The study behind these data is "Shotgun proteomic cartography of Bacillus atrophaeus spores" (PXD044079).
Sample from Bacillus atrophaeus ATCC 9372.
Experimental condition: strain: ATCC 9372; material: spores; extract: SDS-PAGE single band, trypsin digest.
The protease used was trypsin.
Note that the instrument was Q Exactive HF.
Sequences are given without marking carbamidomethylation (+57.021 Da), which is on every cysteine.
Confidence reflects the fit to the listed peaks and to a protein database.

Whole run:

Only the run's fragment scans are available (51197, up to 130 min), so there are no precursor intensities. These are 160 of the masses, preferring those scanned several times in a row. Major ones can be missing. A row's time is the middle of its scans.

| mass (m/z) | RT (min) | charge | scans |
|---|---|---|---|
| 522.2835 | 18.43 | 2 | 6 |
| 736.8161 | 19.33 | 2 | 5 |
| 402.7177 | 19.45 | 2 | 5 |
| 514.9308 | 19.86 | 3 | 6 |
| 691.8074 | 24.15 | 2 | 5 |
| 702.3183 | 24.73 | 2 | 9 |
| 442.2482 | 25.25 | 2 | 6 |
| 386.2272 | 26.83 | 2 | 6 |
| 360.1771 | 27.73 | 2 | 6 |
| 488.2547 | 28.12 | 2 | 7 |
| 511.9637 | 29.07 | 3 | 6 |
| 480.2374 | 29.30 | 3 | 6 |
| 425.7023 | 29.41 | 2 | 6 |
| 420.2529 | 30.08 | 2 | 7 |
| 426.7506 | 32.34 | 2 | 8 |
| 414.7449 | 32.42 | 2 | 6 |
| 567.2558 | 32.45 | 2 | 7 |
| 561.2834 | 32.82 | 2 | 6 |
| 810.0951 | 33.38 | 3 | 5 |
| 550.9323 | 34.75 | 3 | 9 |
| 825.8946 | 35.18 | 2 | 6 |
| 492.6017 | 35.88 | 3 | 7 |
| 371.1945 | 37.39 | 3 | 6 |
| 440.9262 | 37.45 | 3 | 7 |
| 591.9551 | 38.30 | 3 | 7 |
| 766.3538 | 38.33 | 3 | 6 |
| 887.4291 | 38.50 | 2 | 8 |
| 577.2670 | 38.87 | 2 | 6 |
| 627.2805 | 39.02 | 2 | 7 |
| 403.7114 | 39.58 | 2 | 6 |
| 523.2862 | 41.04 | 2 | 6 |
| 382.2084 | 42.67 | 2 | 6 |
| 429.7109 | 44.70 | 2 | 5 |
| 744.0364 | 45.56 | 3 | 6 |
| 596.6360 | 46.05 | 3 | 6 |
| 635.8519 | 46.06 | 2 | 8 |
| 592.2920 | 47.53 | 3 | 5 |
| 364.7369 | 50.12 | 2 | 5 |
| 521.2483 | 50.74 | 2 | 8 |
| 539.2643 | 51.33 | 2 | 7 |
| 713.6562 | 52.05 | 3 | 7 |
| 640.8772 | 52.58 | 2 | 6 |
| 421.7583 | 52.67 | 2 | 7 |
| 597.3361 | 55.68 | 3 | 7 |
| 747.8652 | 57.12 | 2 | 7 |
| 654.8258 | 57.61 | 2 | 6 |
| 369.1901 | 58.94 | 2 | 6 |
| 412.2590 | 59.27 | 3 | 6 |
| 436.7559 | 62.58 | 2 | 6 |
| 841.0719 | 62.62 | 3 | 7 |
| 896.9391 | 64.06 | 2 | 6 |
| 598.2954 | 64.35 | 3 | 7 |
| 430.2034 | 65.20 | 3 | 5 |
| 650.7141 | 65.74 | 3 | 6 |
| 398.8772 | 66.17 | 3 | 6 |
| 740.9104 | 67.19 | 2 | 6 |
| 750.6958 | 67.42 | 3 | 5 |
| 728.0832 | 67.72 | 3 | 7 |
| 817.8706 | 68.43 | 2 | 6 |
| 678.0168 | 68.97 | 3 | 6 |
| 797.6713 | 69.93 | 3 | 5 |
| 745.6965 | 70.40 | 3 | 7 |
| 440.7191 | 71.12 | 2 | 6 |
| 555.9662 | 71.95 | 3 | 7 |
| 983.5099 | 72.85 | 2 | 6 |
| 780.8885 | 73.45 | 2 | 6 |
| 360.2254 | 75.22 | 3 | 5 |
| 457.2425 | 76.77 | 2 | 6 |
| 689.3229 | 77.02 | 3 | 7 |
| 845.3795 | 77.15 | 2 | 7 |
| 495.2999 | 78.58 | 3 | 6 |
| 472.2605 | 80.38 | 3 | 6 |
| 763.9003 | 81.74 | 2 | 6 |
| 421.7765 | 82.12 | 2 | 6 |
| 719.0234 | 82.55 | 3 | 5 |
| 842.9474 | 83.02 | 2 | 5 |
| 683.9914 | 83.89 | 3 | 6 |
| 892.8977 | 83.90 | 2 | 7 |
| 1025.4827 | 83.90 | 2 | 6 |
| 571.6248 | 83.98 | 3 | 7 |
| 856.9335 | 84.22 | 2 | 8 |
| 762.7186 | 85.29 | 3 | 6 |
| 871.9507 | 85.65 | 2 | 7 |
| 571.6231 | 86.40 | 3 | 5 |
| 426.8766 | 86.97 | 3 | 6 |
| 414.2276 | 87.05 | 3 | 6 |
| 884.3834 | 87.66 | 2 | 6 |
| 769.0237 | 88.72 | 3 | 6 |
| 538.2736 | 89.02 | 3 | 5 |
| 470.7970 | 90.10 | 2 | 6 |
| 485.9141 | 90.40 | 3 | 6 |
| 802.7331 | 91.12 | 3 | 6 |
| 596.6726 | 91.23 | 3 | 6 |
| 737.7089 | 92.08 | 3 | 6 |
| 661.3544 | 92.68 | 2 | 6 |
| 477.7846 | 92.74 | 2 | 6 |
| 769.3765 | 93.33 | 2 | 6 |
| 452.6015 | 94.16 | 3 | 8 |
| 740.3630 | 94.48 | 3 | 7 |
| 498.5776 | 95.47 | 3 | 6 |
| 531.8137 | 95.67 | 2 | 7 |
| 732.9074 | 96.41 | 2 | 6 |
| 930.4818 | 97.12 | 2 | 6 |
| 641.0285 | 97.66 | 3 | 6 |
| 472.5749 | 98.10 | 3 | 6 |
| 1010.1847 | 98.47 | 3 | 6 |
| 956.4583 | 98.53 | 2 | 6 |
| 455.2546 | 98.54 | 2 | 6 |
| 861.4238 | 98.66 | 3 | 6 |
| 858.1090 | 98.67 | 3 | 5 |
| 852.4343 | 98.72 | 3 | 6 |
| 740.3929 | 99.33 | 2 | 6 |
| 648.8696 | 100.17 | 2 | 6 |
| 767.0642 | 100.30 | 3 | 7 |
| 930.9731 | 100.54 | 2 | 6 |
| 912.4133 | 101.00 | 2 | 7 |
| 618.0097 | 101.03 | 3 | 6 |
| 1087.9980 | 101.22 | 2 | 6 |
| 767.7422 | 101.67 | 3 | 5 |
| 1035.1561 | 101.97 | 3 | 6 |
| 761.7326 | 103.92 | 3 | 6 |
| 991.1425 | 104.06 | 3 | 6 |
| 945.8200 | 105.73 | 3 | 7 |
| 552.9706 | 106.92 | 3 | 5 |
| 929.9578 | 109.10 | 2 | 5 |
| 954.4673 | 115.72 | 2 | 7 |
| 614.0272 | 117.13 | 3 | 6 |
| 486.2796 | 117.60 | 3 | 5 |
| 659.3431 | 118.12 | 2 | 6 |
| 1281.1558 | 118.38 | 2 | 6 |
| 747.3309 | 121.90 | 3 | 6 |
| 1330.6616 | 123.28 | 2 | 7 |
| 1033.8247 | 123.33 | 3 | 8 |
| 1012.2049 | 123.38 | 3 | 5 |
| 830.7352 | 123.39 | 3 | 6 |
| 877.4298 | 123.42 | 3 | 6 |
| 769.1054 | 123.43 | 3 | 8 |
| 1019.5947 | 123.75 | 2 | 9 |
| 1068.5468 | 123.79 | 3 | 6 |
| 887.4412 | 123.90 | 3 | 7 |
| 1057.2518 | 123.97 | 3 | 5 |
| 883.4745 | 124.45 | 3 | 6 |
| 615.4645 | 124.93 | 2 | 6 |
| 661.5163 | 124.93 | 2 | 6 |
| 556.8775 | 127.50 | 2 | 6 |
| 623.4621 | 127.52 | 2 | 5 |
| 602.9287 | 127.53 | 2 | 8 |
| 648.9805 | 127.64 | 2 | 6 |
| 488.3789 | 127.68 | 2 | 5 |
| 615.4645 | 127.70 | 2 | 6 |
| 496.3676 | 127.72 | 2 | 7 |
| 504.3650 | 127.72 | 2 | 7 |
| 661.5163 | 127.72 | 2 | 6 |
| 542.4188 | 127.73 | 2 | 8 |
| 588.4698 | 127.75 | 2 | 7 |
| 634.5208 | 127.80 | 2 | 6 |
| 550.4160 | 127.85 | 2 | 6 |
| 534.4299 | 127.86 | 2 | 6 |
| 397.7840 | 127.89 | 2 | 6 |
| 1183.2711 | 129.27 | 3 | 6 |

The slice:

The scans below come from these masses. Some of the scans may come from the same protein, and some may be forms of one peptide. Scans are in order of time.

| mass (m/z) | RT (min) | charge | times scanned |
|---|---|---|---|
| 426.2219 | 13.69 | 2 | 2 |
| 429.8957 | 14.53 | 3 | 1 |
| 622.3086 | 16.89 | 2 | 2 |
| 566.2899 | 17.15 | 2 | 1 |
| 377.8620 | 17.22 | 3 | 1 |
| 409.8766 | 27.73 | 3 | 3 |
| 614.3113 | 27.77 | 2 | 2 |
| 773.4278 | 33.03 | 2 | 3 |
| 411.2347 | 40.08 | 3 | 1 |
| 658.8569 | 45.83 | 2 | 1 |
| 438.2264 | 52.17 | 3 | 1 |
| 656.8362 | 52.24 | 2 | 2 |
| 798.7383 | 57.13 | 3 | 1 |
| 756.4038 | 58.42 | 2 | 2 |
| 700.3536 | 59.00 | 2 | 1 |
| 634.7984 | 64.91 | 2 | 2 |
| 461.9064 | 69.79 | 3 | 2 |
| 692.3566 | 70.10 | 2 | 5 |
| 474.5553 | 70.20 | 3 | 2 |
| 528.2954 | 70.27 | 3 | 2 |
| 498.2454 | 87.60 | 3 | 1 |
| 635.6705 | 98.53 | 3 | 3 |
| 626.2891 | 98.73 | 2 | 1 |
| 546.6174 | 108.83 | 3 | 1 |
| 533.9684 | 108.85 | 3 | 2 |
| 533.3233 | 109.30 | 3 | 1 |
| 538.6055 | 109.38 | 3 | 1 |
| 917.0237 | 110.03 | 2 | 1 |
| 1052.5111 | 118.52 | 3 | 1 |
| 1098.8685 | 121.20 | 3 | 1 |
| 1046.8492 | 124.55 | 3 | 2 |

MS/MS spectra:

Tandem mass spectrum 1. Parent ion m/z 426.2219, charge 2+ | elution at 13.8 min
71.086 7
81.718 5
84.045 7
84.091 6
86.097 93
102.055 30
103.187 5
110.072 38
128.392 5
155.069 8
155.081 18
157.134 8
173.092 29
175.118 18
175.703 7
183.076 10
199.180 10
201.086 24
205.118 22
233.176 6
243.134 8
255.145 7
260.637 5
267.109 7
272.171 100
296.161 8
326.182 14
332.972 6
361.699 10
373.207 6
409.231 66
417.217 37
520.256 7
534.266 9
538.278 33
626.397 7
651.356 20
Candidates:
#1 EALEHPR: 99%
From: Glycerol-3-phosphate dehydrogenase (BATR1942_02250, A0ABM5LUL1)
Peak labels:
m/z 175.118: y1
m/z 272.171: y2
m/z 409.231: y3
m/z 538.278: y4
m/z 651.356: y5
m/z 326.182: y5++
m/z 361.699: y6++
m/z 201.086: b2
m/z 255.145: y2-NH3
m/z 520.256: y4-H2O
m/z 260.637: y4-H2O++
m/z 183.076: b2-H2O
m/z 296.161: b3-H2O
m/z 102.055: a1
m/z 173.092: a2
m/z 417.217: parent-H2O++
m/z 243.134: int(LE)
m/z 267.109: int(EH)
m/z 84.045: immonium E-H2O
m/z 86.097: immonium L/I
m/z 110.072: immonium H

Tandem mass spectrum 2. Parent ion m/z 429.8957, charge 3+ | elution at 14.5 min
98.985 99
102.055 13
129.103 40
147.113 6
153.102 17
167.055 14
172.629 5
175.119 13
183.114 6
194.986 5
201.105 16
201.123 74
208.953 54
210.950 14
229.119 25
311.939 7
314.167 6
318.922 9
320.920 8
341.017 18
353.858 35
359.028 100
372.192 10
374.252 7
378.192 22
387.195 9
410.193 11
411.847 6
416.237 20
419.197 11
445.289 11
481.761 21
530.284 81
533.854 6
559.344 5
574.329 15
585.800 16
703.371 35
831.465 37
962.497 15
Candidates:
#1 VEPMKEEAAKR: 99%
From: Glycerol-3-phosphate dehydrogenase (BATR1942_02250, A0ABM5LUL1)
Peak labels:
m/z 175.119: y1
m/z 374.252: y3
m/z 445.289: y4
m/z 574.329: y5
m/z 703.371: y6
m/z 831.465: y7
m/z 416.237: y7++
m/z 962.497: y8
m/z 481.761: y8++
m/z 530.284: y9++
m/z 353.858: y9+++
m/z 229.119: b2
m/z 585.800: y10-H2O++
m/z 201.123: a2
m/z 102.055: immonium E

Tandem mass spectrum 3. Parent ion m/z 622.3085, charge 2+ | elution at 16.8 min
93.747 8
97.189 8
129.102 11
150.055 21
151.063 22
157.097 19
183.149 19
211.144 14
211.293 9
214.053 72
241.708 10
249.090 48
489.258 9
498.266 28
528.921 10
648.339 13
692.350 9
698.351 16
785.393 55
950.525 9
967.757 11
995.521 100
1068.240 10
Candidates:
#1 TM(+15.99)PISGGHVGGSK: 90%
From: Glycerol-3-phosphate dehydrogenase (BATR1942_02250, A0ABM5LUL1)
Peak labels:
m/z 698.351: y8
m/z 785.393: y9
m/z 995.521: y11
m/z 498.266: y11++
m/z 249.090: b2
m/z 129.102: y1-H2O
m/z 489.258: y11-H2O++
m/z 157.097: int(VG)
m/z 183.149: int(PI-CO)
m/z 211.144: int(PI)

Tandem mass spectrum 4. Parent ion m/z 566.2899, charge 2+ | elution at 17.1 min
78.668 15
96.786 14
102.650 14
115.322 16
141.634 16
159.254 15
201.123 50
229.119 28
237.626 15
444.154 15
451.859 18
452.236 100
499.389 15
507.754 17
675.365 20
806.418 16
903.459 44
Against scan 2, this peptide measures about 156.10 Da lighter. Shared peaks include that scan's b2. Shifted by that mass, divided by the ion's charge: scan 2's y7 to 675.365 (y6 here), y9++ to 452.236 (y8++ here).
Candidates:
#1 VEPMKEEAAK: 90%
From: Glycerol-3-phosphate dehydrogenase (BATR1942_02250, A0ABM5LUL1)
Peak labels:
m/z 675.365: y6
m/z 806.418: y7
m/z 903.459: y8
m/z 452.236: y8++
m/z 229.119: b2
m/z 507.754: y9-H2O++
m/z 201.123: a2

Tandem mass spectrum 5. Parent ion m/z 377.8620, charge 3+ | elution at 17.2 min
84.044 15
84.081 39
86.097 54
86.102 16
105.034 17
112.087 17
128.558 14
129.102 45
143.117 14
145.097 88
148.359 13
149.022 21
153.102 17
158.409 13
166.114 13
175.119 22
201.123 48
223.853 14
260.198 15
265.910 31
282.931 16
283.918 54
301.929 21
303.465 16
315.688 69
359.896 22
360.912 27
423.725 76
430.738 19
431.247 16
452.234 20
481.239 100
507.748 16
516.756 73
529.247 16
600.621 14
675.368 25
Candidates:
#1 VEPMKEEAAK: 90%
From: Glycerol-3-phosphate dehydrogenase (BATR1942_02250, A0ABM5LUL1)
Peak labels:
m/z 145.097: y3++
m/z 675.368: y6
m/z 452.234: y8++
m/z 516.756: y9++
m/z 129.102: y1-H2O
m/z 507.748: y9-H2O++
m/z 201.123: a2
m/z 84.044: immonium E-H2O
m/z 84.081: immonium K-NH3

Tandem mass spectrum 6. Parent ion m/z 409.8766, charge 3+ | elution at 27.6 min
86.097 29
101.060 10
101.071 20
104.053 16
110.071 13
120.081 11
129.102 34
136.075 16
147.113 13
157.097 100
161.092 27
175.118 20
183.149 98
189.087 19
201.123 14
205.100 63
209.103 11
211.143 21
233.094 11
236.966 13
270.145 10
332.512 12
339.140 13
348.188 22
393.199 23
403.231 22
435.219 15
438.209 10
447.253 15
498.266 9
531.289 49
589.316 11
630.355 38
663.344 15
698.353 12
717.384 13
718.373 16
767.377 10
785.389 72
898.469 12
Compared with scan 3, the neutral mass is about 15.99 Da lighter. Shared peaks include that scan's y8, y9 and y11++. Shifted by that mass: scan 3's b2 to 233.094.
Candidates:
#1 TMPISGGHVGGSK: 99%
From: Glycerol-3-phosphate dehydrogenase (BATR1942_02250, A0ABM5LUL1)
Peak labels:
m/z 147.113: y1
m/z 348.188: y4
m/z 447.253: y5
m/z 698.353: y8
m/z 785.389: y9
m/z 393.199: y9++
m/z 898.469: y10
m/z 498.266: y11++
m/z 332.512: y11+++
m/z 233.094: b2
m/z 129.102: y1-H2O
m/z 767.377: y9-H2O
m/z 205.100: a2
m/z 339.140: int(SGGH)
m/z 86.097: immonium L/I
m/z 104.053: immonium M
m/z 110.071: immonium H

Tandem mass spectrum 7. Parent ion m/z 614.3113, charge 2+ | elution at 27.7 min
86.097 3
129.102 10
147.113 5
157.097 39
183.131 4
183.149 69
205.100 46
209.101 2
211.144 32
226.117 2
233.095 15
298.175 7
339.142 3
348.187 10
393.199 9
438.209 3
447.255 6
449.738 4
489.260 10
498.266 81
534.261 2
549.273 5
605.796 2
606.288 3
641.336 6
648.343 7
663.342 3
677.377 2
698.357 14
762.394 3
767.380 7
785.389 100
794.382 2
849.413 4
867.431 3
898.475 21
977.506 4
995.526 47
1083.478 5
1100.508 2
The same neutral mass as scan 6, at another charge and at about the same time. Shared peaks include scan 6's y1, y4, y5, y8, y9, y9++, y10 and y11++.
Candidates:
#1 TMPISGGHVGGSK: 99%
From: Glycerol-3-phosphate dehydrogenase (BATR1942_02250, A0ABM5LUL1)
Peak labels:
m/z 147.113: y1
m/z 348.187: y4
m/z 447.255: y5
m/z 641.336: y7
m/z 698.357: y8
m/z 785.389: y9
m/z 393.199: y9++
m/z 898.475: y10
m/z 449.738: y10++
m/z 995.526: y11
m/z 498.266: y11++
m/z 233.095: b2
m/z 129.102: y1-H2O
m/z 767.380: y9-H2O
m/z 977.506: y11-H2O
m/z 489.260: y11-H2O++
m/z 205.100: a2
m/z 605.796: parent-NH3++
m/z 157.097: int(VG)
m/z 183.149: int(PI-CO)
m/z 211.144: int(PI)
m/z 298.175: int(PIS)
m/z 339.142: int(SGGH)
m/z 549.273: int(PISGGH)
m/z 86.097: immonium L/I

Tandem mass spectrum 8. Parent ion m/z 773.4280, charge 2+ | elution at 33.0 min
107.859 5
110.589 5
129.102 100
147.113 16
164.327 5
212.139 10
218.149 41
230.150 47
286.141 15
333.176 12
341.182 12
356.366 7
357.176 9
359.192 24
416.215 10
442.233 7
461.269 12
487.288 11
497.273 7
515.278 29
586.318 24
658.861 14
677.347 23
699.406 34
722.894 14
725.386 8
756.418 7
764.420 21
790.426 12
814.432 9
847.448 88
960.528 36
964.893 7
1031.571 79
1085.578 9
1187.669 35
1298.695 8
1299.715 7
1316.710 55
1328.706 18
Candidates:
#1 TKEGVAIGLSEKDAK: 99%
From: Glycerol-3-phosphate dehydrogenase (BATR1942_02250, A0ABM5LUL1)
Peak labels:
m/z 147.113: y1
m/z 218.149: y2
m/z 333.176: y3
m/z 461.269: y4
m/z 677.347: y6
m/z 790.426: y7
m/z 847.448: y8
m/z 960.528: y9
m/z 1031.571: y10
m/z 1187.669: y12
m/z 1316.710: y13
m/z 658.861: y13++
m/z 722.894: y14++
m/z 230.150: b2
m/z 359.192: b3
m/z 416.215: b4
m/z 515.278: b5
m/z 586.318: b6
m/z 699.406: b7
m/z 756.418: b8
m/z 1085.578: b11
m/z 1328.706: b13
m/z 129.102: y1-H2O
m/z 1298.695: y13-H2O
m/z 212.139: b2-H2O
m/z 341.182: b3-H2O
m/z 497.273: b5-H2O
m/z 487.288: a5
m/z 764.420: parent-H2O++
m/z 286.141: int(EGV)
m/z 357.176: int(EGVA)

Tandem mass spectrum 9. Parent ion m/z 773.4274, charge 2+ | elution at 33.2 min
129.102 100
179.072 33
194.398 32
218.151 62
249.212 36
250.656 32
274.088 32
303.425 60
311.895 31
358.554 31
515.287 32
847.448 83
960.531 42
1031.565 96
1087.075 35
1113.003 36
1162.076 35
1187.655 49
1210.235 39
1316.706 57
The same precursor as scan 8 and at about the same time. Recurring here: scan 8's b5, y2, y8, y9, y10, y12 and y13.
Candidates:
#1 TKEGVAIGLSEKDAK: 90%
From: Glycerol-3-phosphate dehydrogenase (BATR1942_02250, A0ABM5LUL1)
Peak labels:
m/z 218.151: y2
m/z 847.448: y8
m/z 960.531: y9
m/z 1031.565: y10
m/z 1187.655: y12
m/z 1316.706: y13
m/z 515.287: b5
m/z 129.102: y1-H2O

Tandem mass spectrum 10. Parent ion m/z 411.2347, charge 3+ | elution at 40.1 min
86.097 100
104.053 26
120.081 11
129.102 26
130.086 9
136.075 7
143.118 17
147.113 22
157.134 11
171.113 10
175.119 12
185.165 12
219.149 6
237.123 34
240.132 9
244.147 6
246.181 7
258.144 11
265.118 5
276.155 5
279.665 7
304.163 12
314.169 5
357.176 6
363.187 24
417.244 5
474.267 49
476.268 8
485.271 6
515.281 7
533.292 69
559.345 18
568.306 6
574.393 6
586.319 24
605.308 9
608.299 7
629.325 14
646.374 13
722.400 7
Against scan 9, this peptide measures about 314.16 Da lighter. Recurring here: scan 9's b5. Moved by the same mass: that scan's y8 to 533.292 (y5 here), y9 to 646.374 (y6 here).
Candidates:
#1 TKEGVAIGLSEK: 99%
From: Glycerol-3-phosphate dehydrogenase (BATR1942_02250, A0ABM5LUL1)
Peak labels:
m/z 147.113: y1
m/z 276.155: y2
m/z 363.187: y3
m/z 476.268: y4
m/z 533.292: y5
m/z 646.374: y6
m/z 515.281: b5
m/z 258.144: b5++
m/z 586.319: b6
m/z 129.102: y1-H2O
m/z 130.086: y1-NH3
m/z 568.306: b6-H2O
m/z 143.118: int(VA-CO)
m/z 171.113: int(VA)
m/z 357.176: int(EGVA)
m/z 86.097: immonium L/I

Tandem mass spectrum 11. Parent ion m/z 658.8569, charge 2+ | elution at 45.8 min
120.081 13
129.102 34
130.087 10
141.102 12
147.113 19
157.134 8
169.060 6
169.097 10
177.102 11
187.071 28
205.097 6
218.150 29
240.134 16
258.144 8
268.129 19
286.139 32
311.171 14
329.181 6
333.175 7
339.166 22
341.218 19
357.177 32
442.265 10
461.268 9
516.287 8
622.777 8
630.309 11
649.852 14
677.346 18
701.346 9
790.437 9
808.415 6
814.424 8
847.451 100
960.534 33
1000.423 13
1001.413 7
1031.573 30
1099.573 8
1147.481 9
Against scan 9, this peptide measures about 229.14 Da lighter. Shared peaks include that scan's y2, y8, y9 and y10. Moved by the same mass: scan 9's b5 to 286.139 (b3 here).
Candidates:
#1 EGVAIGLSEKDAK: 99%
From: Glycerol-3-phosphate dehydrogenase (BATR1942_02250, A0ABM5LUL1)
Peak labels:
m/z 147.113: y1
m/z 218.150: y2
m/z 333.175: y3
m/z 461.268: y4
m/z 677.346: y6
m/z 790.437: y7
m/z 847.451: y8
m/z 960.534: y9
m/z 1031.573: y10
m/z 516.287: y10++
m/z 187.071: b2
m/z 286.139: b3
m/z 357.177: b4
m/z 129.102: y1-H2O
m/z 130.087: y1-NH3
m/z 169.060: b2-H2O
m/z 268.129: b3-H2O
m/z 339.166: b4-H2O
m/z 258.144: a3
m/z 329.181: a4
m/z 649.852: parent-H2O++
m/z 341.218: int(GVAI)

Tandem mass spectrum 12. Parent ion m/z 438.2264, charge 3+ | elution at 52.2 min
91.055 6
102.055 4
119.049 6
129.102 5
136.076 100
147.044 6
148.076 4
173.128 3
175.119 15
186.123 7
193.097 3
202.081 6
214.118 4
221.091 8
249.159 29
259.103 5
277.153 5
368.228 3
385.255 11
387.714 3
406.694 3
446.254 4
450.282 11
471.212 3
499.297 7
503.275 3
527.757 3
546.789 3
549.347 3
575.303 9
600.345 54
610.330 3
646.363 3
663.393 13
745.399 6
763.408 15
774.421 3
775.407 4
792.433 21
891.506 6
Candidates:
#1 YGSNVENVFKR: 99%
From: Glycerol-3-phosphate dehydrogenase (BATR1942_02250, A0ABM5LUL1)
Peak labels:
m/z 175.119: y1
m/z 450.282: y3
m/z 549.347: y4
m/z 663.393: y5
m/z 792.433: y6
m/z 891.506: y7
m/z 446.254: y7++
m/z 503.275: y8++
m/z 546.789: y9++
m/z 575.303: y10++
m/z 221.091: b2
m/z 646.363: y5-NH3
m/z 774.421: y6-H2O
m/z 775.407: y6-NH3
m/z 387.714: y6-H2O++
m/z 193.097: a2
m/z 186.123: int(NV-CO)
m/z 202.081: int(SN)
m/z 214.118: int(NV)
m/z 259.103: int(GSN)
m/z 102.055: immonium E
m/z 136.076: immonium Y
Apparently also in the isolation window: LYTNPLR, 2+, precursor 438.75. Ions: b2 277.153, y3 385.255, y4 499.297, y5 600.345, y6 763.408

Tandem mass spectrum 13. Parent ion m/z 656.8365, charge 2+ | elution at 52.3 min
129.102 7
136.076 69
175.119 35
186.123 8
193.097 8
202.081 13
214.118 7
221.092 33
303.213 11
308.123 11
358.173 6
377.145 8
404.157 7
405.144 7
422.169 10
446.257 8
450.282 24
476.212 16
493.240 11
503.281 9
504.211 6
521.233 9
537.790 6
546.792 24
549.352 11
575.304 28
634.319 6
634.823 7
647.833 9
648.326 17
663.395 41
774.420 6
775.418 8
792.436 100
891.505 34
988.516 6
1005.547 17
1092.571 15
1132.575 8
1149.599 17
The same neutral mass as scan 12, at another charge and at about the same time. Recurring here: scan 12's y4, y5, y6, y7, y7++, y8++, y9++ and y10++.
Candidates:
#1 YGSNVENVFKR: 99%
From: Glycerol-3-phosphate dehydrogenase (BATR1942_02250, A0ABM5LUL1)
Peak labels:
m/z 175.119: y1
m/z 303.213: y2
m/z 450.282: y3
m/z 549.352: y4
m/z 663.395: y5
m/z 792.436: y6
m/z 891.505: y7
m/z 446.257: y7++
m/z 1005.547: y8
m/z 503.281: y8++
m/z 1092.571: y9
m/z 546.792: y9++
m/z 1149.599: y10
m/z 575.304: y10++
m/z 221.092: b2
m/z 308.123: b3
m/z 422.169: b4
m/z 521.233: b5
m/z 774.420: y6-H2O
m/z 775.418: y6-NH3
m/z 988.516: y8-NH3
m/z 537.790: y9-H2O++
m/z 1132.575: y10-NH3
m/z 404.157: b4-H2O
m/z 405.144: b4-NH3
m/z 504.211: b5-NH3
m/z 193.097: a2
m/z 493.240: a5
m/z 647.833: parent-H2O++
m/z 648.326: parent-NH3++
m/z 186.123: int(NV-CO)
m/z 202.081: int(SN)
m/z 214.118: int(NV)
m/z 358.173: int(GSNV)
m/z 136.076: immonium Y

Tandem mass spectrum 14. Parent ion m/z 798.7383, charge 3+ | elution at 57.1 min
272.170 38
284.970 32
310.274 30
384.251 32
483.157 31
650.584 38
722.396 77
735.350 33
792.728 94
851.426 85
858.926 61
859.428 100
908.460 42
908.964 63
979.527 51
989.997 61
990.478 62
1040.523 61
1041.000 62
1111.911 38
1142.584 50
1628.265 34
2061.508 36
Candidates:
#1 EGKTYVGTTDTVYKEALEHPR: 90%
From: Glycerol-3-phosphate dehydrogenase (BATR1942_02250, A0ABM5LUL1)
Peak labels:
m/z 272.170: y2
m/z 722.396: y6
m/z 851.426: y7
m/z 979.527: y8
m/z 1142.584: y9
m/z 858.926: y15++
m/z 908.460: y16++
m/z 989.997: y17++
m/z 1040.523: y18++
m/z 735.350: b7
m/z 792.728: parent-H2O+++
m/z 859.428: y15++ iso1
m/z 908.964: y16++ iso1

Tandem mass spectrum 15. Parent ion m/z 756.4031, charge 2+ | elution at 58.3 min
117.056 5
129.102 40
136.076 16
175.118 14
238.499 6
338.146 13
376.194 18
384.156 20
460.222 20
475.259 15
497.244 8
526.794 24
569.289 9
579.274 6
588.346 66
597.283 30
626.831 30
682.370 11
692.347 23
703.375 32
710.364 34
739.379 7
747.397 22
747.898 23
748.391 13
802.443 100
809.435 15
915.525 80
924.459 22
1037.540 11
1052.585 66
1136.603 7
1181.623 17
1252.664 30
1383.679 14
Candidates:
#1 KMAEHIVDLVSNR: 99%
From: Glycerol-3-phosphate dehydrogenase (BATR1942_02250, A0ABM5LUL1)
Peak labels:
m/z 175.118: y1
m/z 376.194: y3
m/z 475.259: y4
m/z 588.346: y5
m/z 703.375: y6
m/z 802.443: y7
m/z 915.525: y8
m/z 1052.585: y9
m/z 526.794: y9++
m/z 1181.623: y10
m/z 1252.664: y11
m/z 626.831: y11++
m/z 692.347: y12++
m/z 460.222: b4
m/z 597.283: b5
m/z 710.364: b6
m/z 809.435: b7
m/z 924.459: b8
m/z 1037.540: b9
m/z 1136.603: b10
m/z 579.274: b5-H2O
m/z 569.289: a5
m/z 682.370: a6
m/z 747.397: parent-H2O++
m/z 747.898: parent-NH3++
m/z 338.146: int(AEH)

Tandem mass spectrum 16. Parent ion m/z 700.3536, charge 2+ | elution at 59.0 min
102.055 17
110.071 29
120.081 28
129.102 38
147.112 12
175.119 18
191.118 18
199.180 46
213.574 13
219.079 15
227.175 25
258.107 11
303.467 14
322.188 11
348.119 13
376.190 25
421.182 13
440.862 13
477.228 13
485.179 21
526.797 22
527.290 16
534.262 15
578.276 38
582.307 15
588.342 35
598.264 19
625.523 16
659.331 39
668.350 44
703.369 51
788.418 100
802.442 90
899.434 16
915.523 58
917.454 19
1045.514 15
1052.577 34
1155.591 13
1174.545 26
Against scan 15, this peptide measures about 112.10 Da lighter. Recurring here: that scan's y1, y3, y5, y6, y7, y8, y9 and y9++. Moved by the same mass: that scan's b4 to 348.119 (b3 here), b5 to 485.179 (b4 here), b6 to 598.264 (b5 here).
Candidates:
#1 M(+15.99)AEHIVDLVSNR: 99%
From: Glycerol-3-phosphate dehydrogenase (BATR1942_02250, A0ABM5LUL1)
Peak labels:
m/z 175.119: y1
m/z 376.190: y3
m/z 588.342: y5
m/z 703.369: y6
m/z 802.442: y7
m/z 915.523: y8
m/z 1052.577: y9
m/z 526.797: y9++
m/z 219.079: b2
m/z 348.119: b3
m/z 485.179: b4
m/z 598.264: b5
m/z 582.307: y10-H2O++
m/z 421.182: b4-CH4SO
m/z 534.262: b5-CH4SO
m/z 668.350: parent-CH4SO++
m/z 102.055: immonium E
m/z 110.071: immonium H
Apparently also in the isolation window: LLEQEPITTDGGK, 2+, precursor 700.87. Ions: y1 147.112, b2 227.175, y5 477.228, y6 578.276, y9 917.454, y10 1045.514

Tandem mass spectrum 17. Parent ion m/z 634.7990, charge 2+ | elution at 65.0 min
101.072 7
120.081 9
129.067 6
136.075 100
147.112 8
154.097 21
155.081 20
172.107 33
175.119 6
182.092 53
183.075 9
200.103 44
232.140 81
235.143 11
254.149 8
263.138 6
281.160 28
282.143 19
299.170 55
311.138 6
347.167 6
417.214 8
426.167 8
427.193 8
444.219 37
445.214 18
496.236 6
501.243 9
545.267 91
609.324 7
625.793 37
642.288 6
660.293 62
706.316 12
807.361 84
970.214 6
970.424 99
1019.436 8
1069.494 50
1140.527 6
Candidates:
#1 QAVYFDTPDGR: 99%
From: Glycerol-3-phosphate dehydrogenase (BATR1942_02250, A0ABM5LUL1)
Peak labels:
m/z 175.119: y1
m/z 232.140: y2
m/z 347.167: y3
m/z 444.219: y4
m/z 545.267: y5
m/z 660.293: y6
m/z 807.361: y7
m/z 970.424: y8
m/z 1069.494: y9
m/z 1140.527: y10
m/z 200.103: b2
m/z 299.170: b3
m/z 427.193: y4-NH3
m/z 642.288: y6-H2O
m/z 182.092: b2-H2O
m/z 183.075: b2-NH3
m/z 281.160: b3-H2O
m/z 282.143: b3-NH3
m/z 706.316: b6-H2O
m/z 1019.436: b9-H2O
m/z 101.072: a1
m/z 172.107: a2
m/z 625.793: parent-H2O++
m/z 235.143: int(VY-CO)
m/z 263.138: int(VY)
m/z 311.138: int(YF)
m/z 426.167: int(YFD)
m/z 120.081: immonium F
m/z 136.075: immonium Y

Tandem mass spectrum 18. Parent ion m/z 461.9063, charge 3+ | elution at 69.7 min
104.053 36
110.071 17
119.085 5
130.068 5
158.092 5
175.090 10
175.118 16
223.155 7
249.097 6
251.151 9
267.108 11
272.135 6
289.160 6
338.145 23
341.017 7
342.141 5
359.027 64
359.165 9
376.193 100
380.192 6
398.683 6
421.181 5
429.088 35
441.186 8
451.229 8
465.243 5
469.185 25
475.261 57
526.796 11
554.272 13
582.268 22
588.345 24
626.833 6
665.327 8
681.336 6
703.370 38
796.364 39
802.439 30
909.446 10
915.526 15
Relative to scan 16, this peptide measures about 16.00 Da lighter. Recurring here: that scan's y1, y3, y5, y6, y7, y8 and y9++. Shifted by that mass: that scan's b4 to 469.185, b5 to 582.268.
Candidates:
#1 MAEHIVDLVSNR: 99%
From: Glycerol-3-phosphate dehydrogenase (BATR1942_02250, A0ABM5LUL1)
Peak labels:
m/z 175.118: y1
m/z 289.160: y2
m/z 376.193: y3
m/z 475.261: y4
m/z 588.345: y5
m/z 703.370: y6
m/z 802.439: y7
m/z 915.526: y8
m/z 526.796: y9++
m/z 626.833: y11++
m/z 469.185: b4
m/z 582.268: b5
m/z 681.336: b6
m/z 796.364: b7
m/z 398.683: b7++
m/z 909.446: b8
m/z 158.092: y1-NH3
m/z 272.135: y2-NH3
m/z 359.165: y3-NH3
m/z 175.090: a2
m/z 441.186: a4
m/z 554.272: a5
m/z 223.155: int(HI-CO)
m/z 249.097: int(EH-H2O)
m/z 251.151: int(HI)
m/z 267.108: int(EH)
m/z 338.145: int(AEH)
m/z 380.192: int(EHI)
m/z 451.229: int(AEHI)
m/z 465.243: int(HIVD)
m/z 104.053: immonium M
m/z 110.071: immonium H

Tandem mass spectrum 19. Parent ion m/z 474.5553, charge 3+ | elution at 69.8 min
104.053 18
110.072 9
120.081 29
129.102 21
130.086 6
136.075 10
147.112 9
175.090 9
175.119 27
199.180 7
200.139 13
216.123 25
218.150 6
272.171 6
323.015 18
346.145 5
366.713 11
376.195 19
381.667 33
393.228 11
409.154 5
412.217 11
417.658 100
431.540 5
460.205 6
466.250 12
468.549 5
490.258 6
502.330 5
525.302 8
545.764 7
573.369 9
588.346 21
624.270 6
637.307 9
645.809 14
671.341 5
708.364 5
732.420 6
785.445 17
Candidates:
#1 MAEHIVDLVSNR with a calcium ion in place of two protons (+37.947 Da); the site is not settled: 40%
#2 something else: 60%
From: Glycerol-3-phosphate dehydrogenase (BATR1942_02250, A0ABM5LUL1), if the peptide is right
Peak labels:
m/z 175.119: y1
m/z 376.195: y3
m/z 588.346: y5
m/z 545.764: y9++
m/z 645.809: y11++
m/z 417.658: b7++
m/z 624.270: b11++
m/z 175.090: a2
m/z 468.549: parent-H2O+++
m/z 104.053: immonium M
m/z 110.072: immonium H

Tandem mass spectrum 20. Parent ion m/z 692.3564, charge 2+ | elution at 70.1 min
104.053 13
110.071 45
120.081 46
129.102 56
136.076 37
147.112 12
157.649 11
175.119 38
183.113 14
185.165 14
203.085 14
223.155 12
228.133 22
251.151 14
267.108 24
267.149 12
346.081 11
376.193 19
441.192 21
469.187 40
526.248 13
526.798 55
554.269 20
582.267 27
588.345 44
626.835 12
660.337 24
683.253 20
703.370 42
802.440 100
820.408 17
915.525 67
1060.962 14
The same neutral mass as scan 18, at another charge and at about the same time. The peaks in common include scan 18's y1, y3, y5, y6, y7, y8, y9++ and y11++.
Candidates:
#1 MAEHIVDLVSNR: 99%
From: Glycerol-3-phosphate dehydrogenase (BATR1942_02250, A0ABM5LUL1)
Peak labels:
m/z 175.119: y1
m/z 376.193: y3
m/z 588.345: y5
m/z 703.370: y6
m/z 802.440: y7
m/z 915.525: y8
m/z 526.798: y9++
m/z 626.835: y11++
m/z 203.085: b2
m/z 469.187: b4
m/z 582.267: b5
m/z 441.192: a4
m/z 223.155: int(HI-CO)
m/z 251.151: int(HI)
m/z 267.108: int(EH)
m/z 104.053: immonium M
m/z 110.071: immonium H

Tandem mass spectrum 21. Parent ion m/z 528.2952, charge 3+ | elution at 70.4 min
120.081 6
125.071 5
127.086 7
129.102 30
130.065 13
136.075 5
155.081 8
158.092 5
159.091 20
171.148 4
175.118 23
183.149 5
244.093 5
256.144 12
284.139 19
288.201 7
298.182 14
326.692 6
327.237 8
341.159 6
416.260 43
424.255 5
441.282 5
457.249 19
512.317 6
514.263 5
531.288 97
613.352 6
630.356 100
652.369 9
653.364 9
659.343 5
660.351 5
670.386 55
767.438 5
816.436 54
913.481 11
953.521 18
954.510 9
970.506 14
Candidates:
#1 KVVNATGPWVDQLR: 99%
From: Glycerol-3-phosphate dehydrogenase (BATR1942_02250, A0ABM5LUL1)
Peak labels:
m/z 175.118: y1
m/z 288.201: y2
m/z 416.260: y3
m/z 531.288: y4
m/z 630.356: y5
m/z 816.436: y6
m/z 913.481: y7
m/z 457.249: y7++
m/z 970.506: y8
m/z 327.237: b3
m/z 441.282: b4
m/z 512.317: b5
m/z 670.386: b7
m/z 767.438: b8
m/z 953.521: b9
m/z 158.092: y1-NH3
m/z 514.263: y4-NH3
m/z 424.255: b4-NH3
m/z 298.182: b6-H2O++
m/z 652.369: b7-H2O
m/z 653.364: b7-NH3
m/z 326.692: b7-H2O++
m/z 127.086: int(GP-CO)
m/z 155.081: int(GP)
m/z 244.093: int(DQ)
m/z 256.144: int(PW-CO)
m/z 284.139: int(PW)
m/z 341.159: int(GPW)
m/z 159.091: immonium W

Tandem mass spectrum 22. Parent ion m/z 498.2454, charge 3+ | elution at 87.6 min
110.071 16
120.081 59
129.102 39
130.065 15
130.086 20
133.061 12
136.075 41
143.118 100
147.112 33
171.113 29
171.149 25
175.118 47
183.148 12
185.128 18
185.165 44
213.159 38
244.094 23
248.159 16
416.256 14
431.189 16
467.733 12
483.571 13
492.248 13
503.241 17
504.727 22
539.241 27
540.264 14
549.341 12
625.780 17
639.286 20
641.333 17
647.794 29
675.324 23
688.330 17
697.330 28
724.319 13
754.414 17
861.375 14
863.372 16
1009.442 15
Candidates:
#1 VVNATGPWVDQLR with a calcium ion in place of two protons (+37.947 Da) (unlocalised): 40%
#2 something else: 60%
From: Glycerol-3-phosphate dehydrogenase (BATR1942_02250, A0ABM5LUL1), if the peptide is right
Peak labels:
m/z 175.118: y1
m/z 416.256: y3
m/z 504.727: y8++
m/z 647.794: y11++
m/z 697.330: y12++
m/z 639.286: y11-NH3++
m/z 688.330: y12-H2O++
m/z 171.149: a2
m/z 492.248: parent-H2O+++

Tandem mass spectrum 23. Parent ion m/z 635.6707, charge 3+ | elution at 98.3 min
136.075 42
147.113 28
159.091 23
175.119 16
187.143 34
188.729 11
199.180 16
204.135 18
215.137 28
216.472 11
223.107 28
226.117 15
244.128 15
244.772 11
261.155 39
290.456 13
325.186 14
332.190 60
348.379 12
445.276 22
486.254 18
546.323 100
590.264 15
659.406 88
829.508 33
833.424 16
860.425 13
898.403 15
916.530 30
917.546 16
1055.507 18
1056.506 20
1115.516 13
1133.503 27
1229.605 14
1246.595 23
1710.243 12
Candidates:
#1 KDEIWTSESGLITIAGGK: 99%
From: Glycerol-3-phosphate dehydrogenase (BATR1942_02250, A0ABM5LUL1)
Peak labels:
m/z 147.113: y1
m/z 204.135: y2
m/z 261.155: y3
m/z 332.190: y4
m/z 445.276: y5
m/z 546.323: y6
m/z 659.406: y7
m/z 829.508: y9
m/z 916.530: y10
m/z 244.128: b2
m/z 486.254: b4
m/z 860.425: b7
m/z 1133.503: b10
m/z 1246.595: b11
m/z 226.117: b2-H2O
m/z 1115.516: b10-H2O
m/z 187.143: int(IT-CO)
m/z 215.137: int(IT)
m/z 159.091: immonium W

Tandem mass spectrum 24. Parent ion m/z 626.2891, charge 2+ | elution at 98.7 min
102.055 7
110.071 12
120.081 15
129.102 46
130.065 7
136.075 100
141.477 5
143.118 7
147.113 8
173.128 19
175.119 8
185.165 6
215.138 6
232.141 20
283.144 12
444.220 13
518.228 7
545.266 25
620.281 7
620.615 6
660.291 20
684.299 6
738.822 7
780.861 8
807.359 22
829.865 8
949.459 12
Compared with scan 17, the neutral mass is about 17.02 Da lighter. Shared peaks include that scan's y1, y2, y4, y5, y6 and y7.
Candidates:
#1 (-17.03)-QAVYFDTPDGR: 90%
From: Glycerol-3-phosphate dehydrogenase (BATR1942_02250, A0ABM5LUL1)
Peak labels:
m/z 175.119: y1
m/z 232.141: y2
m/z 444.220: y4
m/z 545.266: y5
m/z 660.291: y6
m/z 807.359: y7
m/z 120.081: immonium F
m/z 136.075: immonium Y

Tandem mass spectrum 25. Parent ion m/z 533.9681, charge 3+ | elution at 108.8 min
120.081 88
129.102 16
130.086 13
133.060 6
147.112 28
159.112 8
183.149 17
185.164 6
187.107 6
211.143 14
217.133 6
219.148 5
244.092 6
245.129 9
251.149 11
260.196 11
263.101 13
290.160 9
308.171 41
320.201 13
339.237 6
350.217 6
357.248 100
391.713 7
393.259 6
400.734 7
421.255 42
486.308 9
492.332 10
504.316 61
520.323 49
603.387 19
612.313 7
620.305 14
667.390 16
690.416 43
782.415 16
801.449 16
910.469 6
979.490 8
Candidates:
#1 GIHLVFDQSVFPLK: 99%
From: Glycerol-3-phosphate dehydrogenase (BATR1942_02250, A0ABM5LUL1)
Peak labels:
m/z 147.112: y1
m/z 260.196: y2
m/z 357.248: y3
m/z 504.316: y4
m/z 603.387: y5
m/z 690.416: y6
m/z 308.171: b3
m/z 421.255: b4
m/z 520.323: b5
m/z 667.390: b6
m/z 782.415: b7
m/z 391.713: b7++
m/z 910.469: b8
m/z 129.102: y1-H2O
m/z 130.086: y1-NH3
m/z 339.237: y3-H2O
m/z 486.308: y4-H2O
m/z 801.449: y7-NH3
m/z 400.734: y7-H2O++
m/z 290.160: b3-H2O
m/z 979.490: b9-H2O
m/z 393.259: a4
m/z 159.112: int(SV-CO)
m/z 183.149: int(PL-CO)
m/z 187.107: int(SV)
m/z 211.143: int(PL)
m/z 217.133: int(FP-CO)
m/z 244.092: int(DQ)
m/z 245.129: int(FP)
m/z 251.149: int(IH)
m/z 263.101: int(FD)
m/z 350.217: int(HLV)
m/z 120.081: immonium F

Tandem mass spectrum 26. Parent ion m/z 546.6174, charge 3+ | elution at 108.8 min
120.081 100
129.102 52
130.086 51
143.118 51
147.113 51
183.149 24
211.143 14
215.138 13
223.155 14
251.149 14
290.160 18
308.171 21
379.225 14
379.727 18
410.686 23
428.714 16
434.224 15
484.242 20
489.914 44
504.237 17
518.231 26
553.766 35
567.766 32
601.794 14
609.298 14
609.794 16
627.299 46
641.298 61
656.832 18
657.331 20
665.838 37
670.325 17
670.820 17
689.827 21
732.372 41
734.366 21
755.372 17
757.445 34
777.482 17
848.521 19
Against scan 25, this peptide measures about 37.95 Da heavier. The peaks in common include scan 25's b3 and y1. Shifted by that mass, divided by the ion's charge: that scan's b7++ to 410.686.
Candidates:
#1 GIHLVFDQSVFPLK plus a calcium ion in place of two protons (+37.947 Da), site not determined: 90%
From: Glycerol-3-phosphate dehydrogenase (BATR1942_02250, A0ABM5LUL1)
Peak labels:
m/z 147.113: y1
m/z 609.298: y10++
m/z 665.838: y11++
m/z 734.366: y12++
m/z 489.914: y12+++
m/z 308.171: b3
m/z 410.686: b7++
m/z 518.231: b9++
m/z 567.766: b10++
m/z 641.298: b11++
m/z 689.827: b12++
m/z 129.102: y1-H2O
m/z 130.086: y1-NH3
m/z 656.832: y11-H2O++
m/z 657.331: y11-NH3++
m/z 290.160: b3-H2O
m/z 143.118: a2
m/z 183.149: int(PL-CO)
m/z 211.143: int(PL)
m/z 223.155: int(IH-CO)
m/z 251.149: int(IH)
m/z 120.081: immonium F
m/z 609.794: y10++ iso1

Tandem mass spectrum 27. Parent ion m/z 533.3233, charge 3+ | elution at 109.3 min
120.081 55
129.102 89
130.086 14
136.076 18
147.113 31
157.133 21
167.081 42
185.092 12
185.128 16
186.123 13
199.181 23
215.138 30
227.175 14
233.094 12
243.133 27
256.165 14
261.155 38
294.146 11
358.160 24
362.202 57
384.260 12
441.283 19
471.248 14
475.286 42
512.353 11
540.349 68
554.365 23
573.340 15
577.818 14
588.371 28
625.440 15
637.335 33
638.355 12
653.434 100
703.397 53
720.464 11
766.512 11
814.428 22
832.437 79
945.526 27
Candidates:
#1 GKVVGVLIEDLLTNK: 99%
From: Glycerol-3-phosphate dehydrogenase (BATR1942_02250, A0ABM5LUL1)
Peak labels:
m/z 147.113: y1
m/z 261.155: y2
m/z 362.202: y3
m/z 475.286: y4
m/z 588.371: y5
m/z 703.397: y6
m/z 832.437: y7
m/z 945.526: y8
m/z 186.123: b2
m/z 384.260: b4
m/z 441.283: b5
m/z 540.349: b6
m/z 653.434: b7
m/z 766.512: b8
m/z 129.102: y1-H2O
m/z 130.086: y1-NH3
m/z 814.428: y7-H2O
m/z 512.353: a6
m/z 625.440: a7
m/z 199.181: int(LI-CO)
m/z 215.138: int(LT)
m/z 227.175: int(LI)
m/z 243.133: int(IE)
m/z 256.165: int(VVG)
m/z 358.160: int(IED)
m/z 471.248: int(LIED)

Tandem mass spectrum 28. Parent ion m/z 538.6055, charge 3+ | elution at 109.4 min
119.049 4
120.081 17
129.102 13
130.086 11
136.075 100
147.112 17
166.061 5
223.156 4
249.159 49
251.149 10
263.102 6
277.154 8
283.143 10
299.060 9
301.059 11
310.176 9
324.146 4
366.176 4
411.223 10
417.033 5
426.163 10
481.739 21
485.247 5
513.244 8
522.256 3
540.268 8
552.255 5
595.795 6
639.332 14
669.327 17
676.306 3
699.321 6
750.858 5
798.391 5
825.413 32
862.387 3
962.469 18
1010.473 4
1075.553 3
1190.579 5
Candidates:
#1 LYFDIHWVETYK: 99%
From: Glycerol-3-phosphate dehydrogenase (BATR1942_02250, A0ABM5LUL1)
Peak labels:
m/z 147.112: y1
m/z 310.176: y2
m/z 411.223: y3
m/z 540.268: y4
m/z 639.332: y5
m/z 825.413: y6
m/z 962.469: y7
m/z 481.739: y7++
m/z 1075.553: y8
m/z 1190.579: y9
m/z 595.795: y9++
m/z 669.327: y10++
m/z 750.858: y11++
m/z 277.154: b2
m/z 129.102: y1-H2O
m/z 130.086: y1-NH3
m/z 522.256: y4-H2O
m/z 249.159: a2
m/z 223.156: int(IH-CO)
m/z 251.149: int(IH)
m/z 263.102: int(FD)
m/z 324.146: int(HW)
m/z 366.176: int(DIH)
m/z 426.163: int(YFD)
m/z 513.244: int(FDIH)
m/z 552.255: int(DIHW)
m/z 120.081: immonium F
m/z 136.075: immonium Y

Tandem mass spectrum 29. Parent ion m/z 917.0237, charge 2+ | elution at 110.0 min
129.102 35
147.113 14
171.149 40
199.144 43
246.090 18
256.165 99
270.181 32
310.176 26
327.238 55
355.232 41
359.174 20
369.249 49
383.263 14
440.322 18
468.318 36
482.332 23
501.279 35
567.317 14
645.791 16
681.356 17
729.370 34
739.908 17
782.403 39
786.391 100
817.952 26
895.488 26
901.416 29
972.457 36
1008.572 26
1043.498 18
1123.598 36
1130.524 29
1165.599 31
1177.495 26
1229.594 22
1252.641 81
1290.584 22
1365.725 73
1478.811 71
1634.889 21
Candidates:
#1 VVGVLIEDLLTNKEYK: 99%
From: Glycerol-3-phosphate dehydrogenase (BATR1942_02250, A0ABM5LUL1)
Peak labels:
m/z 147.113: y1
m/z 310.176: y2
m/z 567.317: y4
m/z 681.356: y5
m/z 782.403: y6
m/z 895.488: y7
m/z 1008.572: y8
m/z 1123.598: y9
m/z 1252.641: y10
m/z 1365.725: y11
m/z 1478.811: y12
m/z 739.908: y12++
m/z 1634.889: y14
m/z 817.952: y14++
m/z 199.144: b2
m/z 256.165: b3
m/z 355.232: b4
m/z 468.318: b5
m/z 129.102: y1-H2O
m/z 171.149: a2
m/z 327.238: a4
m/z 440.322: a5
m/z 270.181: int(GVL)
m/z 369.249: int(VGVL)
m/z 383.263: int(GVLI)

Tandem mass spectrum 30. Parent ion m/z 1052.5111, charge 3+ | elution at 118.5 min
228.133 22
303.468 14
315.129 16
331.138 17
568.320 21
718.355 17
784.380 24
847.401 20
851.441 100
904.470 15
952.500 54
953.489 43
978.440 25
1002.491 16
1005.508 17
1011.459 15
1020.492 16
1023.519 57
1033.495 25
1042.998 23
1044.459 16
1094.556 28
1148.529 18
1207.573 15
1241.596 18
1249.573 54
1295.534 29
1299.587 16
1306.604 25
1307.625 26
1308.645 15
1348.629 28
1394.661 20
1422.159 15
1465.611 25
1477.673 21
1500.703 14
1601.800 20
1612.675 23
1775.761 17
Candidates:
#1 QMPVHILAEAAYSIEEEM(+15.99)AATPADFFVR picked at isotope +3: 60%
#2 something else: 40%
From: Glycerol-3-phosphate dehydrogenase (BATR1942_02250, A0ABM5LUL1), if the peptide is right
Peak labels:
m/z 568.320: y4
m/z 851.441: y7
m/z 952.500: y8
m/z 1023.519: y9
m/z 1094.556: y10
m/z 1241.596: y11
m/z 1005.508: y9-H2O
m/z 1002.491: b9-NH3
m/z 1307.625: b12-NH3
m/z 1394.661: b13-NH3

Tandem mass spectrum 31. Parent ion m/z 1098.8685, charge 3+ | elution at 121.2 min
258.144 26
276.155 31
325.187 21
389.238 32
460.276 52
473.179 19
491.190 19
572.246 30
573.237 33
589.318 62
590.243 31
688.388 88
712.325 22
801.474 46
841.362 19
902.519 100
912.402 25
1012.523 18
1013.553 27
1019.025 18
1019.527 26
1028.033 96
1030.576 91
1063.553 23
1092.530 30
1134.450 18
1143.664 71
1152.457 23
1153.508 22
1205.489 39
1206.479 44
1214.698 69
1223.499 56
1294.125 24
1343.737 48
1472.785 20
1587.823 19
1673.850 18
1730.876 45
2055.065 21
Candidates:
#1 QMPVHILAEAAYSIEEEMAATPADFFVRR picked at isotope +2: 55%
#2 something else: 45%
From: Glycerol-3-phosphate dehydrogenase (BATR1942_02250, A0ABM5LUL1), if the peptide is right
Peak labels:
m/z 1294.125: y23++
m/z 1019.527: b9
m/z 1092.530: parent-NH3+++

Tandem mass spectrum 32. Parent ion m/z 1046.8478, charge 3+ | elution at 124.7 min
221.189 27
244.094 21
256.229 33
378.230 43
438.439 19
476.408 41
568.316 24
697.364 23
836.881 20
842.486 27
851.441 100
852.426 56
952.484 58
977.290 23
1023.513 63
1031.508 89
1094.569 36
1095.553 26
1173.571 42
Candidates:
#1 QMPVHILAEAAYSIEEEMAATPADFFVR picked at isotope +2: 60%
#2 something else: 40%
From: Glycerol-3-phosphate dehydrogenase (BATR1942_02250, A0ABM5LUL1), if the peptide is right
Peak labels:
m/z 568.316: y4
m/z 851.441: y7
m/z 952.484: y8
m/z 1023.513: y9
m/z 1094.569: y10
m/z 697.364: b13-H2O++

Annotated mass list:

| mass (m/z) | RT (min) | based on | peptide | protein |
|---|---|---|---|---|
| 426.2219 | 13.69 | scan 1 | EALEHPR | Glycerol-3-phosphate dehydrogenase (A0ABM5LUL1) |
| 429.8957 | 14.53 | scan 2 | VEPMKEEAAKR | Glycerol-3-phosphate dehydrogenase (A0ABM5LUL1) |
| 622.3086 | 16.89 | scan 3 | TM(+15.99)PISGGHVGGSK | Glycerol-3-phosphate dehydrogenase (A0ABM5LUL1) |
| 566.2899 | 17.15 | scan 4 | VEPMKEEAAK | Glycerol-3-phosphate dehydrogenase (A0ABM5LUL1) |
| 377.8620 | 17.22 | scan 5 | VEPMKEEAAK | Glycerol-3-phosphate dehydrogenase (A0ABM5LUL1) |
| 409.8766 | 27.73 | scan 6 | TMPISGGHVGGSK | Glycerol-3-phosphate dehydrogenase (A0ABM5LUL1) |
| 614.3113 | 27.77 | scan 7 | TMPISGGHVGGSK | Glycerol-3-phosphate dehydrogenase (A0ABM5LUL1) |
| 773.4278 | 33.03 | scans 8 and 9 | TKEGVAIGLSEKDAK | Glycerol-3-phosphate dehydrogenase (A0ABM5LUL1) |
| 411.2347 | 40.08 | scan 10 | TKEGVAIGLSEK | Glycerol-3-phosphate dehydrogenase (A0ABM5LUL1) |
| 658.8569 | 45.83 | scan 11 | EGVAIGLSEKDAK | Glycerol-3-phosphate dehydrogenase (A0ABM5LUL1) |
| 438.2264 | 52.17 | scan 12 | YGSNVENVFKR | Glycerol-3-phosphate dehydrogenase (A0ABM5LUL1) |
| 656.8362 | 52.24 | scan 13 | YGSNVENVFKR | Glycerol-3-phosphate dehydrogenase (A0ABM5LUL1) |
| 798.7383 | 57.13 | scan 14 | EGKTYVGTTDTVYKEALEHPR | Glycerol-3-phosphate dehydrogenase (A0ABM5LUL1) |
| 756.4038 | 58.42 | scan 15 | KMAEHIVDLVSNR | Glycerol-3-phosphate dehydrogenase (A0ABM5LUL1) |
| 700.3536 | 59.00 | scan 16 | M(+15.99)AEHIVDLVSNR | Glycerol-3-phosphate dehydrogenase (A0ABM5LUL1) |
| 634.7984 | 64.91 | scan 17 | QAVYFDTPDGR | Glycerol-3-phosphate dehydrogenase (A0ABM5LUL1) |
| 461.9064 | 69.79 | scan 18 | MAEHIVDLVSNR | Glycerol-3-phosphate dehydrogenase (A0ABM5LUL1) |
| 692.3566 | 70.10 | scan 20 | MAEHIVDLVSNR | Glycerol-3-phosphate dehydrogenase (A0ABM5LUL1) |
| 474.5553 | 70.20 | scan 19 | MAEHIVDLVSNR plus a calcium ion in place of two protons (+37.947 Da), site not determined (only a guess) | Glycerol-3-phosphate dehydrogenase (A0ABM5LUL1), if the peptide is right |
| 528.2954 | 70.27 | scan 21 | KVVNATGPWVDQLR | Glycerol-3-phosphate dehydrogenase (A0ABM5LUL1) |
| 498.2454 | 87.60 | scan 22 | VVNATGPWVDQLR, carrying a calcium ion in place of two protons (+37.947 Da) at an undetermined site (only a guess) | Glycerol-3-phosphate dehydrogenase (A0ABM5LUL1), if the peptide is right |
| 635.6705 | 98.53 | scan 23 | KDEIWTSESGLITIAGGK | Glycerol-3-phosphate dehydrogenase (A0ABM5LUL1) |
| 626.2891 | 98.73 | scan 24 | (-17.03)-QAVYFDTPDGR | Glycerol-3-phosphate dehydrogenase (A0ABM5LUL1) |
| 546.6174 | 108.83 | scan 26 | GIHLVFDQSVFPLK, carrying a calcium ion in place of two protons (+37.947 Da) at an undetermined site | Glycerol-3-phosphate dehydrogenase (A0ABM5LUL1) |
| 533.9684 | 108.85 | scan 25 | GIHLVFDQSVFPLK | Glycerol-3-phosphate dehydrogenase (A0ABM5LUL1) |
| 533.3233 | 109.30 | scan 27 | GKVVGVLIEDLLTNK | Glycerol-3-phosphate dehydrogenase (A0ABM5LUL1) |
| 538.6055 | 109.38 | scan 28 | LYFDIHWVETYK | Glycerol-3-phosphate dehydrogenase (A0ABM5LUL1) |
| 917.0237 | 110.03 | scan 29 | VVGVLIEDLLTNKEYK | Glycerol-3-phosphate dehydrogenase (A0ABM5LUL1) |
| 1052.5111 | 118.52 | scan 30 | QMPVHILAEAAYSIEEEM(+15.99)AATPADFFVR picked at isotope +3 (uncertain) | Glycerol-3-phosphate dehydrogenase (A0ABM5LUL1), if the peptide is right |
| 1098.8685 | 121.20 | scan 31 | QMPVHILAEAAYSIEEEMAATPADFFVRR picked at isotope +2 (uncertain) | Glycerol-3-phosphate dehydrogenase (A0ABM5LUL1), if the peptide is right |
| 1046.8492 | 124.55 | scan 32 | QMPVHILAEAAYSIEEEMAATPADFFVR picked at isotope +2 (uncertain) | Glycerol-3-phosphate dehydrogenase (A0ABM5LUL1), if the peptide is right |

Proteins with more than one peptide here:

- Scans 1, 2, 3, 4, 5, 6, 7, 8, 9, 10, 11, 12, 13, 14, 15, 16, 17, 18, 20, 21, 23, 24, 25, 26, 27, 28 and 29: 18 peptides of Glycerol-3-phosphate dehydrogenase (BATR1942_02250, A0ABM5LUL1). These scans cover residues 204-221, 226-239, 255-279, 287-307, 358-375, 381-393, 409-421, 431-445, 451-472 and 505-516 of its 554 residues. Scans 19, 22, 30, 31 and 32 may belong here too.